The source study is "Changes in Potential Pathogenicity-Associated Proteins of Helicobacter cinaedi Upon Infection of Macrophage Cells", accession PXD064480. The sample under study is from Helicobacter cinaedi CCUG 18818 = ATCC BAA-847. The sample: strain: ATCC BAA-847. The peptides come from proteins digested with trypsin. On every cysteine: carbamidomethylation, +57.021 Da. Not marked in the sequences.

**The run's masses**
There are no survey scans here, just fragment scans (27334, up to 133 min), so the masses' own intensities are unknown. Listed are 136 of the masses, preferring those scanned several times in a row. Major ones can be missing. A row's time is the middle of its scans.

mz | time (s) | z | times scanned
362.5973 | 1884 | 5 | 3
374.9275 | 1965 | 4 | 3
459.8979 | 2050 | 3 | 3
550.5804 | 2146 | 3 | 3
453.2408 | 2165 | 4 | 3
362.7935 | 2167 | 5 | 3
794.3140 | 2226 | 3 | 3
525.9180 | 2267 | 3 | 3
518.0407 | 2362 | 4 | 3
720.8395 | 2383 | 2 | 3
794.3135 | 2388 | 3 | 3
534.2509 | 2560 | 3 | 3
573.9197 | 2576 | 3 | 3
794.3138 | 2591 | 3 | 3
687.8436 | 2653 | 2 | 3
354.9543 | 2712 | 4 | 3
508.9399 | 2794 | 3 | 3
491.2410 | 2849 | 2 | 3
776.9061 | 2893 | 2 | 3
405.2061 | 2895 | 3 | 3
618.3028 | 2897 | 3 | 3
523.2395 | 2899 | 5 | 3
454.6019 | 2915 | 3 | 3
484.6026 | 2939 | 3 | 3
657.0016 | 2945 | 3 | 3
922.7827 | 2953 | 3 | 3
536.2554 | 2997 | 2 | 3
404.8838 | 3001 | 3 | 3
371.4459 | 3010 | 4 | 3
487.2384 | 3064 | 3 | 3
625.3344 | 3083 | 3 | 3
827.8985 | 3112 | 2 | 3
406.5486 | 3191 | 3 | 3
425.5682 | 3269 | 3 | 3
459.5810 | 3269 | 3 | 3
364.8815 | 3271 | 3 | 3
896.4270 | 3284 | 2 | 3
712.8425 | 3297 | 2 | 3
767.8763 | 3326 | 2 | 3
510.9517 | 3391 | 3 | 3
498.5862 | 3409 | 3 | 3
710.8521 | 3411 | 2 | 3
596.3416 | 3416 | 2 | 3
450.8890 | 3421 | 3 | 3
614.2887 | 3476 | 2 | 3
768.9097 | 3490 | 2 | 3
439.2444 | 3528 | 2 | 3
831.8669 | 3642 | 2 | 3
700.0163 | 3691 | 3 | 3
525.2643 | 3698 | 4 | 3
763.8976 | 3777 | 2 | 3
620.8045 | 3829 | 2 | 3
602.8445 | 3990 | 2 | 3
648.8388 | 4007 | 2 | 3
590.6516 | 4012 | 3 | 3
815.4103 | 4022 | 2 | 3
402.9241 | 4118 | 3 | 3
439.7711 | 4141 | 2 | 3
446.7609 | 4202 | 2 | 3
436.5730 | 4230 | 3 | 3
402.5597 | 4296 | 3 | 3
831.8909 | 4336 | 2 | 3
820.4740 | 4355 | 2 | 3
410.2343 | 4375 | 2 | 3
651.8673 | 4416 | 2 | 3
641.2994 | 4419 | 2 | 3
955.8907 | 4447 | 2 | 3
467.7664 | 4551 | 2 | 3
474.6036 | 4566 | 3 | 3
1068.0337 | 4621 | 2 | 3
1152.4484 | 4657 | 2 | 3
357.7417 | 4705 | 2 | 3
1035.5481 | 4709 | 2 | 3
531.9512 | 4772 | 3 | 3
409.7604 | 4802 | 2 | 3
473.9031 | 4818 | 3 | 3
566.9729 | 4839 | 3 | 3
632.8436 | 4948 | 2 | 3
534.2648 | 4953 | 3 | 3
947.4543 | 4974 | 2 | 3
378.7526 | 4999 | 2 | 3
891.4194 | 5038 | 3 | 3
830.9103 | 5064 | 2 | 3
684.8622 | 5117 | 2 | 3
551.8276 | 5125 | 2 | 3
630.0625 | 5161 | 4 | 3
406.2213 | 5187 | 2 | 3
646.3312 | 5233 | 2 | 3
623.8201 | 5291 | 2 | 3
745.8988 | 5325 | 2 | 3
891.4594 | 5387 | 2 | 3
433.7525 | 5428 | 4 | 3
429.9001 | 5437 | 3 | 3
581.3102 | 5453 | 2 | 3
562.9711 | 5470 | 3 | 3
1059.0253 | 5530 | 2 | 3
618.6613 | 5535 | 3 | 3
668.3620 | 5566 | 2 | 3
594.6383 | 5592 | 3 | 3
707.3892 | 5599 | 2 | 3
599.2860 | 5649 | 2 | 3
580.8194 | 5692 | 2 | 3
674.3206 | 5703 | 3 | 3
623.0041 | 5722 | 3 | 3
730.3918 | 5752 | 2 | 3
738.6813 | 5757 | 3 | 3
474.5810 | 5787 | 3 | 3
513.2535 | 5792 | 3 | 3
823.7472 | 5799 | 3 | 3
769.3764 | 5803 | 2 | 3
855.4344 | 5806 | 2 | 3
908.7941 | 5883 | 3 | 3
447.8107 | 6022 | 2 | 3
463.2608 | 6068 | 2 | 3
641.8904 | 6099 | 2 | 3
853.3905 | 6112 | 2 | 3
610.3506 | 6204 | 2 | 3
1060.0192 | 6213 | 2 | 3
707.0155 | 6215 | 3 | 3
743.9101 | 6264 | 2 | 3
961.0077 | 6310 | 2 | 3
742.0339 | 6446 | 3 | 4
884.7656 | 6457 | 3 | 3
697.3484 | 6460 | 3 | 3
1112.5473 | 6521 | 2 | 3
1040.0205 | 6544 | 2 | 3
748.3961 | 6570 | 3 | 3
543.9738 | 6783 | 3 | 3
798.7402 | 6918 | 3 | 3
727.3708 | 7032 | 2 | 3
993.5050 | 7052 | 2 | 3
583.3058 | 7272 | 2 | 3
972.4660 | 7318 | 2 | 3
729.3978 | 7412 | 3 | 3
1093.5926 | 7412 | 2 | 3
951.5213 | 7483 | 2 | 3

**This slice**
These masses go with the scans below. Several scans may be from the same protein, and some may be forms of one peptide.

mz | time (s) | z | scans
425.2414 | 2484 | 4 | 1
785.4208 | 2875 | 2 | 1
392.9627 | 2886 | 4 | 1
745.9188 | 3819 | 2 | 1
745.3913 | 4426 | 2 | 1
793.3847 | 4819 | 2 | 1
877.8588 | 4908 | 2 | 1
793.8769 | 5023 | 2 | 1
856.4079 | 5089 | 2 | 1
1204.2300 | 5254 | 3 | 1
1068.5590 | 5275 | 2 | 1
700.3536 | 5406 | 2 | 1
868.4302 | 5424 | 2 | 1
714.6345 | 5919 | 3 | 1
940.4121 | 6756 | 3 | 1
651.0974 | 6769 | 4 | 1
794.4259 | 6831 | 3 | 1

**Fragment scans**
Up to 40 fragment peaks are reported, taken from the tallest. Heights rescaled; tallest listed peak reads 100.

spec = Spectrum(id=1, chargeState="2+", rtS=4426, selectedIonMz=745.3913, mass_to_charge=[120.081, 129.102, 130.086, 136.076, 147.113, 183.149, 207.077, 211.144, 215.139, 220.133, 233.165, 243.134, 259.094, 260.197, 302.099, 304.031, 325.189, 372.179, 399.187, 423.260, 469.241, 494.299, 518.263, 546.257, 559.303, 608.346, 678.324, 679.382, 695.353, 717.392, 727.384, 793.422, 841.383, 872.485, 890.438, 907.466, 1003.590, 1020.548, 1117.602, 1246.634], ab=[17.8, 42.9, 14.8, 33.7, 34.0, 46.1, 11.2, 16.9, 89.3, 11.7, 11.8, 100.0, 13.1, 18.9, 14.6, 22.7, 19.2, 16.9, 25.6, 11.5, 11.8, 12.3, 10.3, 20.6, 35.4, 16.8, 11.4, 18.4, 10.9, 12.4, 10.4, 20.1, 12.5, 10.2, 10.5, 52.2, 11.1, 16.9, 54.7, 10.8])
Proposed peptides:
1) IEEPINNANAYIK as its M+1 isotope - 0.99
Source protein: Hydrogenase (NiFe) small subunit (HydA) (HCBAA847_1797, A0AAI8MK58)
Ion assignments: y1 147.113, y2 260.197, y3 423.260, y4 494.299, y5 608.346, y6 679.382, y7 793.422, y8 907.466, y9 1020.548, y10 1117.602, y10(2+) 559.303, y11 1246.634, b2 243.134, b3 372.179, y1-18 129.102, y1-17 130.086, y8-17 890.438, a2 215.139, PI-28 internal 183.149, PI internal 211.144, EE internal 259.094, PIN internal 325.189, Imm-Y 136.076

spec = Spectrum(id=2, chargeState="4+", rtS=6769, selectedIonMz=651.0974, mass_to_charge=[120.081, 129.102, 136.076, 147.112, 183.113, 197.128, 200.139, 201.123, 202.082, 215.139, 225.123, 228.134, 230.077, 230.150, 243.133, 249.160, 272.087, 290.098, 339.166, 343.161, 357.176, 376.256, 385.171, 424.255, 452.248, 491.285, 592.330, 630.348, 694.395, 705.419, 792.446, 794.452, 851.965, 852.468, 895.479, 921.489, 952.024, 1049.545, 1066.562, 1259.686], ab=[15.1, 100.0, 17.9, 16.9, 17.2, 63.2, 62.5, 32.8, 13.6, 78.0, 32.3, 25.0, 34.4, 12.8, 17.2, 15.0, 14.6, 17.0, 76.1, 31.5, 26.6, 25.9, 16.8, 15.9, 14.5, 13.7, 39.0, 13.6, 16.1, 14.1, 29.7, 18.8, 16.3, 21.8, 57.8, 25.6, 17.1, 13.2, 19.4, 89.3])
Proposed peptides:
1) ELNINDLSDSLKPLQESLTDTKK - 0.99
Source protein: Sec-independent protein translocase protein TatB homolog (tatB, A0AAI8MMR4)
Ion assignments: y1 147.112, y3 376.256, y4 491.285, y5 592.330, y6 705.419, y7 792.446, y8 921.489, y9 1049.545, y11 1259.686, y11(2+) 630.348, y12(2+) 694.395, y14(2+) 794.452, y15(2+) 851.965, y16(2+) 895.479, y17(2+) 952.024, y19(2+) 1066.562, b2 243.133, b3 357.176, y1-18 129.102, b2-18 225.123, b3-18 339.166, b4-18 452.248, a2 215.139, LS-18 internal 183.113, LN-28 internal 200.139, LS internal 201.123, ND-28 internal 202.082, LN internal 228.134, ND internal 230.077, TK internal 230.150, SDS-18 internal 272.087, SDS internal 290.098, IND internal 343.161, y15(2+) iso1 852.468

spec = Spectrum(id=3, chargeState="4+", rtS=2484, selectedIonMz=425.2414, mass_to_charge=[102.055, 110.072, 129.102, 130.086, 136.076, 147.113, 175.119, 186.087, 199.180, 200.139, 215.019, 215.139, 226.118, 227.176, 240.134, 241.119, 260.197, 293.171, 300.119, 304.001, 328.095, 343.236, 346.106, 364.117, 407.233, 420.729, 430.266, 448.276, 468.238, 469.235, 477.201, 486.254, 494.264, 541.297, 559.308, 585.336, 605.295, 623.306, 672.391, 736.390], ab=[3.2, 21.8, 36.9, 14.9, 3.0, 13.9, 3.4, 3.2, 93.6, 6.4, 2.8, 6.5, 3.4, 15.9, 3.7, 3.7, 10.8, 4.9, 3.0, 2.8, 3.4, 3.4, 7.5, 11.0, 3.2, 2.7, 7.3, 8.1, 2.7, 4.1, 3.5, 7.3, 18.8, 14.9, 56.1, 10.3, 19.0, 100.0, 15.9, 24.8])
Proposed peptides:
1) KELDKEANALHSTLK as its M+1 isotope - 0.85
Source protein: Sec-independent protein translocase protein TatB homolog (tatB, A0AAI8MMR4)
Ion assignments: y1 147.113, y2 260.197, y4 448.276, y5 585.336, y5(2+) 293.171, b4 486.254, y1-18 129.102, y1-17 130.086, y4-18 430.266, b2-18 240.134, b2-17 241.119, a3 343.236, parent-17(4+) 420.729, Imm-E 102.055, Imm-H 110.072

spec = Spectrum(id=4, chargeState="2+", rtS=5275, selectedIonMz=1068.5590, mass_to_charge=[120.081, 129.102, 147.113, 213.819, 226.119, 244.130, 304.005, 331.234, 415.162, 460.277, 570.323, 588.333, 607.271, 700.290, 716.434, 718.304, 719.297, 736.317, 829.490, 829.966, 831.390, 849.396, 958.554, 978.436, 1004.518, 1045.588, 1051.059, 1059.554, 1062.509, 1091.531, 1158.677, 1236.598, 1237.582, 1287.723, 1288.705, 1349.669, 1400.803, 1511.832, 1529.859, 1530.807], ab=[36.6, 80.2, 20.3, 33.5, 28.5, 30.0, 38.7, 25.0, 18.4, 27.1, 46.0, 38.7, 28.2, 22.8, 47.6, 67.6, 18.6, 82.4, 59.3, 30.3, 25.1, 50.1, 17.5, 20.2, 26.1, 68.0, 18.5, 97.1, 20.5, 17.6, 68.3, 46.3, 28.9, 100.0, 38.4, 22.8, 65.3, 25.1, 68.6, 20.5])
Proposed peptides:
1) ESFDKEIELSEIKQEALK - 0.99
Source protein: Sec-independent protein translocase protein TatB homolog (tatB, A0AAI8MMR4)
Ion assignments: y1 147.113, y3 331.234, y4 460.277, y5 588.333, y6 716.434, y8 958.554, y9 1045.588, y10 1158.677, y11 1287.723, y12 1400.803, y13 1529.859, b5 607.271, b6 736.317, b7 849.396, b8 978.436, b9 1091.531, y1-18 129.102, y5-18 570.323, y13-18 1511.832, b6-18 718.304, b6-17 719.297, b7-18 831.390, parent-18(2+) 1059.554, DK internal 244.130, Imm-F 120.081

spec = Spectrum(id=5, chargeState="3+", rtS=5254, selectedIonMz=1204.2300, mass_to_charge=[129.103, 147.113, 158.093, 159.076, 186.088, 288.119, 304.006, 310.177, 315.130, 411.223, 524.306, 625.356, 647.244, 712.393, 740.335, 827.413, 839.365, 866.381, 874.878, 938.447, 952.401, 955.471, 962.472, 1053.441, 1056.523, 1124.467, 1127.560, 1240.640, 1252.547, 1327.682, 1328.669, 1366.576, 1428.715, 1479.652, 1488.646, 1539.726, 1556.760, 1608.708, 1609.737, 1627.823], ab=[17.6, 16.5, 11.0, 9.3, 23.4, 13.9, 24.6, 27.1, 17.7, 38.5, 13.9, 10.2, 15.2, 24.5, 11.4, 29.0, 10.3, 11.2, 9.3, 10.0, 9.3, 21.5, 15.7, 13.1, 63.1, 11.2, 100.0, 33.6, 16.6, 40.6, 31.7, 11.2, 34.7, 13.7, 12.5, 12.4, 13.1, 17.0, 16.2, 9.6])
Proposed peptides:
1) NAESNMPHATAQNLESAESAQTSIATQDSTLTYK as its M+1 isotope - 0.99
Source protein: Sec-independent protein translocase protein TatB homolog (tatB, A0AAI8MMR4)
Ion assignments: y1 147.113, y2 310.177, y3 411.223, y4 524.306, y5 625.356, y6 712.393, y7 827.413, y8 955.471, y9 1056.523, y10 1127.560, y11 1240.640, y12 1327.682, y13 1428.715, y14 1556.760, y15 1627.823, b2 186.088, b3 315.130, b6 647.244, b9 952.401, b10 1053.441, b11 1124.467, b12 1252.547, b13 1366.576, b14 1479.652, b14(2+) 740.335, b15 1608.708, y1-18 129.103, y8-17 938.447, b16-18(2+) 839.365, b17-18(2+) 874.878, a2 158.093, SA internal 159.076, AES internal 288.119

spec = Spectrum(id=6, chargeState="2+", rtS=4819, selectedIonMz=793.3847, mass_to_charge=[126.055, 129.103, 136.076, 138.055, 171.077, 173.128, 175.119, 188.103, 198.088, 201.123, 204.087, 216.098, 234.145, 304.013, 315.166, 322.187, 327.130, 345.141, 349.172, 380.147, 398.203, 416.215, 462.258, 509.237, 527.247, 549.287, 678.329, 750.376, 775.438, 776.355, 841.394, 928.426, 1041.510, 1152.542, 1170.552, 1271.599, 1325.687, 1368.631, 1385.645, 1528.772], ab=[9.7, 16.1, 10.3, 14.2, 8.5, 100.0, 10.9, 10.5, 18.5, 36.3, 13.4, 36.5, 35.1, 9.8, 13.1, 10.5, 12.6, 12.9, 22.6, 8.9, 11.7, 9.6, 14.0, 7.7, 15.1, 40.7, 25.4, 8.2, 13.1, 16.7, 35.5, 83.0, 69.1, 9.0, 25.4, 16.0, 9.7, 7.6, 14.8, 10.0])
Proposed peptides:
1) SLNTELSYESLDSK - 0.99
Source protein: Sec-independent protein translocase protein TatB homolog (tatB, A0AAI8MMR4)
Ion assignments: y2 234.145, y3 349.172, y4 462.258, y5 549.287, y6 678.329, y7 841.394, y8 928.426, y9 1041.510, y10 1170.552, y11 1271.599, y12 1385.645, b2 201.123, b3 315.166, b4 416.215, y1-18 129.103, y10-18 1152.542, b4-18 398.203, b5-18 527.247, a2 173.128, NT-28 internal 188.103, NT-18 internal 198.088, NT internal 216.098, NTE-18 internal 327.130, NTE internal 345.141, SYE internal 380.147, Imm-Y 136.076

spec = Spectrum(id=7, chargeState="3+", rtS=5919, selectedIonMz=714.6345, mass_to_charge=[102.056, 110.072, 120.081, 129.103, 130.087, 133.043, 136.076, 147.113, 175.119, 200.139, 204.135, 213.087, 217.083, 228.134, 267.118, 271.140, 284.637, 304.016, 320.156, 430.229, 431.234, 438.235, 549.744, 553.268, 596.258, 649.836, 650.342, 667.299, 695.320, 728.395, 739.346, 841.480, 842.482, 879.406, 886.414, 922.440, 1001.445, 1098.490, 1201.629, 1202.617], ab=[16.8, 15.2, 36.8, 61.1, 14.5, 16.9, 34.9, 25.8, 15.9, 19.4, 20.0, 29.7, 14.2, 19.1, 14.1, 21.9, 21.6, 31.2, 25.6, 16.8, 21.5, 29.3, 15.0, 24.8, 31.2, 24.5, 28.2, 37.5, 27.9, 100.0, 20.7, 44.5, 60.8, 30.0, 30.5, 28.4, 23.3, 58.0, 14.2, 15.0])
Proposed peptides:
1) AGHGCIACSEPDFWDSFGK as its M+1 isotope - 0.99
Source protein: Hydrogenase (NiFe) small subunit (HydA) (HCBAA847_1797, A0AAI8MK58)
Ion assignments: y1 147.113, y2 204.135, y4 438.235, y5 553.268, y6 739.346, y7 886.414, y8 1001.445, y9 1098.490, y9(2+) 549.744, b6 596.258, b7 667.299, y1-18 129.103, y1-17 130.087, Imm-E 102.056, Imm-H 110.072, Imm-F 120.081, Imm-C(cam) 133.043

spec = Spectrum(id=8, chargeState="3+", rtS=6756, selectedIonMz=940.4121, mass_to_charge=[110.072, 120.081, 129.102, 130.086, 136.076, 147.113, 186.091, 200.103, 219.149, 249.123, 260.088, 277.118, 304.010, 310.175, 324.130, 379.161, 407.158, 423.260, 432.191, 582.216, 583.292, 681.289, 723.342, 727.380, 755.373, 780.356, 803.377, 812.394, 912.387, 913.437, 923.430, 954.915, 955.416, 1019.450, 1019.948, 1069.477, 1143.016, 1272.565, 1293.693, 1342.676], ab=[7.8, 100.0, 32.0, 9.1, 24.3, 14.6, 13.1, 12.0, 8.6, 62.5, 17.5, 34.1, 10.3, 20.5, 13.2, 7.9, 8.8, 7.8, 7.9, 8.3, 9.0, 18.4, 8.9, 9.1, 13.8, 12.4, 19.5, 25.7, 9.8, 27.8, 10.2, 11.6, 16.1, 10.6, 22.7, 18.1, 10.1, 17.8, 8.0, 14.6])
Proposed peptides:
1) FESGDFVESFDDERLQDGYCLYK - 0.90
Source protein: Hydrogenase (NiFe) small subunit (HydA) (HCBAA847_1797, A0AAI8MK58)
Ion assignments: y1 147.113, y2 310.175, y3 423.260, y4 583.292, y6 803.377, y12(2+) 780.356, y15(2+) 954.915, y16(2+) 1019.450, b2 277.118, y1-18 129.102, y1-17 130.086, a2 249.123, SGD internal 260.088, SGDF internal 407.158, Imm-F 120.081, Imm-Y 136.076, y15(2+) iso1 955.416, y16(2+) iso1 1019.948

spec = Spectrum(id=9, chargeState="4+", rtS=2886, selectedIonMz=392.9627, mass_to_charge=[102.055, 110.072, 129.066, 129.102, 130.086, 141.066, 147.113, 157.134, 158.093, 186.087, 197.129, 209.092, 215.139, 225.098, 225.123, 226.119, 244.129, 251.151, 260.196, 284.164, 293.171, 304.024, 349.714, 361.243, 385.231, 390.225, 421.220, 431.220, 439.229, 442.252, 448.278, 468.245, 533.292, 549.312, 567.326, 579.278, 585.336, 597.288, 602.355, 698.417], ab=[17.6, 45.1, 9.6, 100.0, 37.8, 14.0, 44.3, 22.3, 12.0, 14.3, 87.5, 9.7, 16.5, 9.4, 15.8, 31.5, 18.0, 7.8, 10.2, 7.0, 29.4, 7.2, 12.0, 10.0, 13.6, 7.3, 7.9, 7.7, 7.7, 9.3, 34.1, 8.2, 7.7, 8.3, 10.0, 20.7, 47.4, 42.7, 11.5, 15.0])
Proposed peptides:
1) ELDKEANALHSTLK - 0.99
Source protein: Sec-independent protein translocase protein TatB homolog (tatB, A0AAI8MMR4)
Ion assignments: y1 147.113, y2 260.196, y3 361.243, y4 448.278, y5 585.336, y5(2+) 293.171, y6 698.417, y6(2+) 349.714, y7(2+) 385.231, y8(2+) 442.252, y1-18 129.102, y1-17 130.086, y5-18 567.326, y5-18(2+) 284.164, y10-18(2+) 533.292, b2-18 225.123, b4-18 468.245, b5-18 597.288, a1 102.055, a2 215.139, AN-28 internal 158.093, AN internal 186.087, HS internal 225.098, DK internal 244.129, LH internal 251.151, LHST internal 439.229, Imm-H 110.072

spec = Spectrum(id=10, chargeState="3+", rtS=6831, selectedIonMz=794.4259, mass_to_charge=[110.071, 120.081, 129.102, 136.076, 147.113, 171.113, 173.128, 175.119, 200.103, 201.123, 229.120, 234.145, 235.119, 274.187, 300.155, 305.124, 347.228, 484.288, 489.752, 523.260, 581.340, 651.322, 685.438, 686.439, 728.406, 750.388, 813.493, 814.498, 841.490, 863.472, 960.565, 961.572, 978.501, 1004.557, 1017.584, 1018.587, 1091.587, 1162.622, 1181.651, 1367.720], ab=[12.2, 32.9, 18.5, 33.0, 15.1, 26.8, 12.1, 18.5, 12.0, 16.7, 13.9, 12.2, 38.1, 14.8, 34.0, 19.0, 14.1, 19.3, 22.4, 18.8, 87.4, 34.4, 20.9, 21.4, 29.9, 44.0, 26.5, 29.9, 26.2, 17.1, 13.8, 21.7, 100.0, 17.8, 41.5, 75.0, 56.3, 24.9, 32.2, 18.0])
Proposed peptides:
1) SLNHAQVLDLAQSYLFPHISK - 0.99
Source protein: Hydrogenase (NiFe) small subunit (HydA) (HCBAA847_1797, A0AAI8MK58)
Ion assignments: y1 147.113, y2 234.145, y3 347.228, y4 484.288, y5 581.340, y6 728.406, y7 841.490, y8 1004.557, b2 201.123, b5 523.260, b6 651.322, b7 750.388, b8 863.472, b9 978.501, b9(2+) 489.752, b10 1091.587, b11 1162.622, y1-18 129.102, a2 173.128, AQ internal 200.103, LD internal 229.120, PH internal 235.119, DLA internal 300.155, Imm-H 110.071, Imm-F 120.081, Imm-Y 136.076

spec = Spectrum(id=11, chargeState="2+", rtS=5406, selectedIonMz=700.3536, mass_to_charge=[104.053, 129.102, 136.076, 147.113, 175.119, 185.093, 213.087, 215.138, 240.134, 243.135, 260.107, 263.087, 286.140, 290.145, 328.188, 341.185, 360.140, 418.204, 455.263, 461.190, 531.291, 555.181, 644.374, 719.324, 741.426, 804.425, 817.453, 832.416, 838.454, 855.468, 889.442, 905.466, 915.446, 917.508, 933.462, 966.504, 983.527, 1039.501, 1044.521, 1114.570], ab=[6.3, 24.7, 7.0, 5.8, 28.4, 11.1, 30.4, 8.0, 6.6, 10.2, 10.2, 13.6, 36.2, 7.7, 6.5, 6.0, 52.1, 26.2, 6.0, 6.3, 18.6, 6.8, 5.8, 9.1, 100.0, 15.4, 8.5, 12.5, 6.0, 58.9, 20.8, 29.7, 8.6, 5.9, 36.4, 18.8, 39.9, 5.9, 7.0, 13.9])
Proposed peptides:
1) GDLMQNPLIQDR - 0.99
Source protein: Hydrogenase (NiFe) small subunit (HydA) (HCBAA847_1797, A0AAI8MK58)
Ion assignments: y1 175.119, y2 290.145, y3 418.204, y4 531.291, y5 644.374, y6 741.426, y7 855.468, y8 983.527, y9 1114.570, b3 286.140, y8-17 966.504, MQ internal 260.107, Imm-M 104.053

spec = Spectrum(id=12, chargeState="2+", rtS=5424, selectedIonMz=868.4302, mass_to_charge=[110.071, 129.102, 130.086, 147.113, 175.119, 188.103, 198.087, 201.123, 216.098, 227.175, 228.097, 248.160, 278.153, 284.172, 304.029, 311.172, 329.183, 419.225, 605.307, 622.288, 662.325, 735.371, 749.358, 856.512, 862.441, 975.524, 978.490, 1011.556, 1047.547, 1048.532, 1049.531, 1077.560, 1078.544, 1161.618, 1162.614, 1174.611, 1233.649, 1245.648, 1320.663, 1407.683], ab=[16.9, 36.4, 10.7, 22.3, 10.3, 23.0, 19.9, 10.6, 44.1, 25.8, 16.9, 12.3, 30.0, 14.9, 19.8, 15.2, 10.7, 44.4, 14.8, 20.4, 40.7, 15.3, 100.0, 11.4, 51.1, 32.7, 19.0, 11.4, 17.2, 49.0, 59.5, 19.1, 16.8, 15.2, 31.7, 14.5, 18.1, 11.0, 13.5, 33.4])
Proposed peptides:
1) NTISNEVDKLTQDMK - 0.99
Source protein: Sec-independent protein translocase protein TatB homolog (tatB, A0AAI8MMR4)
Ion assignments: y1 147.113, y2 278.153, y5 622.288, y6 735.371, y8 978.490, y9 1077.560, y11 1320.663, y12 1407.683, b2 216.098, b3 329.183, y1-18 129.102, y1-17 130.086, b2-18 198.087, b3-18 311.172, a2 188.103

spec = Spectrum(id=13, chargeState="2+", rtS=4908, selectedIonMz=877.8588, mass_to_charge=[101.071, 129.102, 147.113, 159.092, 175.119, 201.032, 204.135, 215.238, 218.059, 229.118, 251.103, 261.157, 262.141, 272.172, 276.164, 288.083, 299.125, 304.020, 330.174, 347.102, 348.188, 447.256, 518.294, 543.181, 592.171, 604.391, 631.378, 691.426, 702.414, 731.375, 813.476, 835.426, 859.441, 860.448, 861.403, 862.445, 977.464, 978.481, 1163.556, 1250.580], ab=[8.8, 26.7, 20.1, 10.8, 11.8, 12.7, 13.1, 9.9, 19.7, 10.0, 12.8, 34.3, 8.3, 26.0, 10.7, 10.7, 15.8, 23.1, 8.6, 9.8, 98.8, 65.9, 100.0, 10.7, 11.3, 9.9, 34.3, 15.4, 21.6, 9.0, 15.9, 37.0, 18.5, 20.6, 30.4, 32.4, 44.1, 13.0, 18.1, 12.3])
Proposed peptides: no confident match

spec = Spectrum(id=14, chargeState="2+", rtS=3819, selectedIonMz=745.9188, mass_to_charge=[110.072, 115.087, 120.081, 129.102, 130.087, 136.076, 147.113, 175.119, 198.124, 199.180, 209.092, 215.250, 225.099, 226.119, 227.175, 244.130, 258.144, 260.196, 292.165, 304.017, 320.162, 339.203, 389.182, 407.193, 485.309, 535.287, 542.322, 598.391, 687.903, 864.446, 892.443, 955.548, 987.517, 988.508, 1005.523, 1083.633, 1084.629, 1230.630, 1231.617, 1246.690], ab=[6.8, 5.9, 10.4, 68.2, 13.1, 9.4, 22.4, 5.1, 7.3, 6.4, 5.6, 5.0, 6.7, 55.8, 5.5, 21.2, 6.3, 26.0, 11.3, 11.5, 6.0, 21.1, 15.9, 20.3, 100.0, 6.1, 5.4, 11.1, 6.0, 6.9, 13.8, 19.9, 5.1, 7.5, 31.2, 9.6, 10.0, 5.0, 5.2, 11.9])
Proposed peptides: no peptide assigned

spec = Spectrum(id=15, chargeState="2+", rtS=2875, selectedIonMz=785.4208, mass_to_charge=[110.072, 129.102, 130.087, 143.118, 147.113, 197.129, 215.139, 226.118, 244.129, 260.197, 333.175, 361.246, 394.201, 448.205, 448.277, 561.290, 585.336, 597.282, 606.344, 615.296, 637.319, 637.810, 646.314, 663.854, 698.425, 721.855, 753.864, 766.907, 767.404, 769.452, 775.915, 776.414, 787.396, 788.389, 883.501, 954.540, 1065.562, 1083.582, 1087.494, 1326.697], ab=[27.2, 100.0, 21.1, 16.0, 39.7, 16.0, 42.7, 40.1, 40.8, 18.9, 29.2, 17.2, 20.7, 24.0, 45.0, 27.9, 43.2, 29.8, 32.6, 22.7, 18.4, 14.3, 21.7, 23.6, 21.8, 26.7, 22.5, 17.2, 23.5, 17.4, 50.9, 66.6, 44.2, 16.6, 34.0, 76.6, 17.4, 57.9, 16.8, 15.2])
Proposed peptides:
1) ELDKEANALHSTLK as its M+1 isotope - 0.99
Source protein: Sec-independent protein translocase protein TatB homolog (tatB, A0AAI8MMR4)
Ion assignments: y1 147.113, y2 260.197, y3 361.246, y4 448.277, y5 585.336, y6 698.425, y7 769.452, y8 883.501, y9 954.540, y10 1083.582, y11(2+) 606.344, y12 1326.697, y12(2+) 663.854, b5 615.296, b10(2+) 561.290, y1-18 129.102, y1-17 130.087, y10-18 1065.562, b5-18 597.282, b12-18(2+) 646.314, a2 215.139, parent-18(2+) 775.915, parent-17(2+) 776.414, DK internal 244.129, Imm-H 110.072

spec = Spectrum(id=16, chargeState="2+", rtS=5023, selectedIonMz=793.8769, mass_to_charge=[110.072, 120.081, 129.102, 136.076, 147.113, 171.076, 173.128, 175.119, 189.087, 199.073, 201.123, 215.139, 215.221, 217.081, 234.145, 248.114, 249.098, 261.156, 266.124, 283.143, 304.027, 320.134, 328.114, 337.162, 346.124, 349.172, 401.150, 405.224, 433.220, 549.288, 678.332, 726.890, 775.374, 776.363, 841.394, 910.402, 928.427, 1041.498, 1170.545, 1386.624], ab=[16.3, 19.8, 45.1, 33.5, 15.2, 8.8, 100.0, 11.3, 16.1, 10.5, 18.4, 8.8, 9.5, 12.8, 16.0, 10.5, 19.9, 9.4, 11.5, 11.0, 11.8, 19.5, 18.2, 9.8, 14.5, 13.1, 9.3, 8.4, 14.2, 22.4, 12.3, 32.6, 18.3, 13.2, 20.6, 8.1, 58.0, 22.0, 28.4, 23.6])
Compared with scan 6, the neutral mass is about 0.98 Da heavier. Recurring here: scan 6's y2, y3, y5, y6, y7, y8, y9 and y10. Shifted by that mass: scan 6's y12 to 1386.624.
Proposed peptides:
1) SLN(+0.98)TELSYESLDSK - 0.90
Source protein: Sec-independent protein translocase protein TatB homolog (tatB, A0AAI8MMR4)
Ion assignments: y1 147.113, y2 234.145, y3 349.172, y5 549.288, y6 678.332, y7 841.394, y8 928.427, y9 1041.498, y10 1170.545, y12 1386.624, b2 201.123, y1-18 129.102, a2 173.128, N(+0.98)T-28 internal 189.087, N(+0.98)T-18 internal 199.073, N(+0.98)T internal 217.081, N(+0.98)TE-18 internal 328.114, N(+0.98)TE internal 346.124, Imm-Y 136.076

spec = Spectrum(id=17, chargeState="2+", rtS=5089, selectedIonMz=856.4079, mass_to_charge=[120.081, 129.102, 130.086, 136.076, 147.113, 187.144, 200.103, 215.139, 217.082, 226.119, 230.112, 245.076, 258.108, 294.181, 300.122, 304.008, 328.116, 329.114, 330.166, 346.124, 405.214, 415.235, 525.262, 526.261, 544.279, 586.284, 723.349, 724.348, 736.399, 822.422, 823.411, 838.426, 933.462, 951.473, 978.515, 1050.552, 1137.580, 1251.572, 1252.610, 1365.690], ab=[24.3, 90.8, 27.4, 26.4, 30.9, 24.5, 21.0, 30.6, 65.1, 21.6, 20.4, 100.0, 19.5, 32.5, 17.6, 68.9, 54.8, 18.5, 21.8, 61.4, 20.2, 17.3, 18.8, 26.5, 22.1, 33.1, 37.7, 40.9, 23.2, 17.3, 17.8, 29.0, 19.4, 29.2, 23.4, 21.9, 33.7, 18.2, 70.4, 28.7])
Proposed peptides: no confident match

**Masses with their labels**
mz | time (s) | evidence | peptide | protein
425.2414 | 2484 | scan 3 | KELDKEANALHSTLK as its M+1 isotope | tatB
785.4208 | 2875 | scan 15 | ELDKEANALHSTLK as its M+1 isotope | tatB
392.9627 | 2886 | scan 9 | ELDKEANALHSTLK | tatB
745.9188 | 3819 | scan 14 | unlabelled | -
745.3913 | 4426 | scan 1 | IEEPINNANAYIK as its M+1 isotope | Hydrogenase (NiFe) small subunit (HydA) (A0AAI8MK58)
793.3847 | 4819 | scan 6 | SLNTELSYESLDSK | tatB
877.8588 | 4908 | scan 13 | unlabelled | -
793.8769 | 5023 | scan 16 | SLN(+0.98)TELSYESLDSK | tatB
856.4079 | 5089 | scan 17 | unlabelled | -
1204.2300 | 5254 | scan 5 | NAESNMPHATAQNLESAESAQTSIATQDSTLTYK as its M+1 isotope | tatB
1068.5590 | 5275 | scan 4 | ESFDKEIELSEIKQEALK | tatB
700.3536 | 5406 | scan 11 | GDLMQNPLIQDR | Hydrogenase (NiFe) small subunit (HydA) (A0AAI8MK58)
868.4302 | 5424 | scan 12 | NTISNEVDKLTQDMK | tatB
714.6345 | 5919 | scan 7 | AGHGCIACSEPDFWDSFGK as its M+1 isotope | Hydrogenase (NiFe) small subunit (HydA) (A0AAI8MK58)
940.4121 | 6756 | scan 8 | FESGDFVESFDDERLQDGYCLYK | Hydrogenase (NiFe) small subunit (HydA) (A0AAI8MK58)
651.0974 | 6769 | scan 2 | ELNINDLSDSLKPLQESLTDTKK | tatB
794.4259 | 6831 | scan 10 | SLNHAQVLDLAQSYLFPHISK | Hydrogenase (NiFe) small subunit (HydA) (A0AAI8MK58)

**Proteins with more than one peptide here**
- Scans 1, 7, 8, 10 and 11: 5 peptides of Hydrogenase (NiFe) small subunit (HydA) (HCBAA847_1797, A0AAI8MK58). These scans cover residues 247-269, 296-327, 442-462 and 531-542 of its 554 residues.
- Scans 2, 3, 4, 5, 6, 9, 12, 15 and 16: 7 peptides of Sec-independent protein translocase protein TatB homolog (tatB, A0AAI8MMR4). These scans cover residues 48-65, 68-82 and 88-172 of its 188 residues.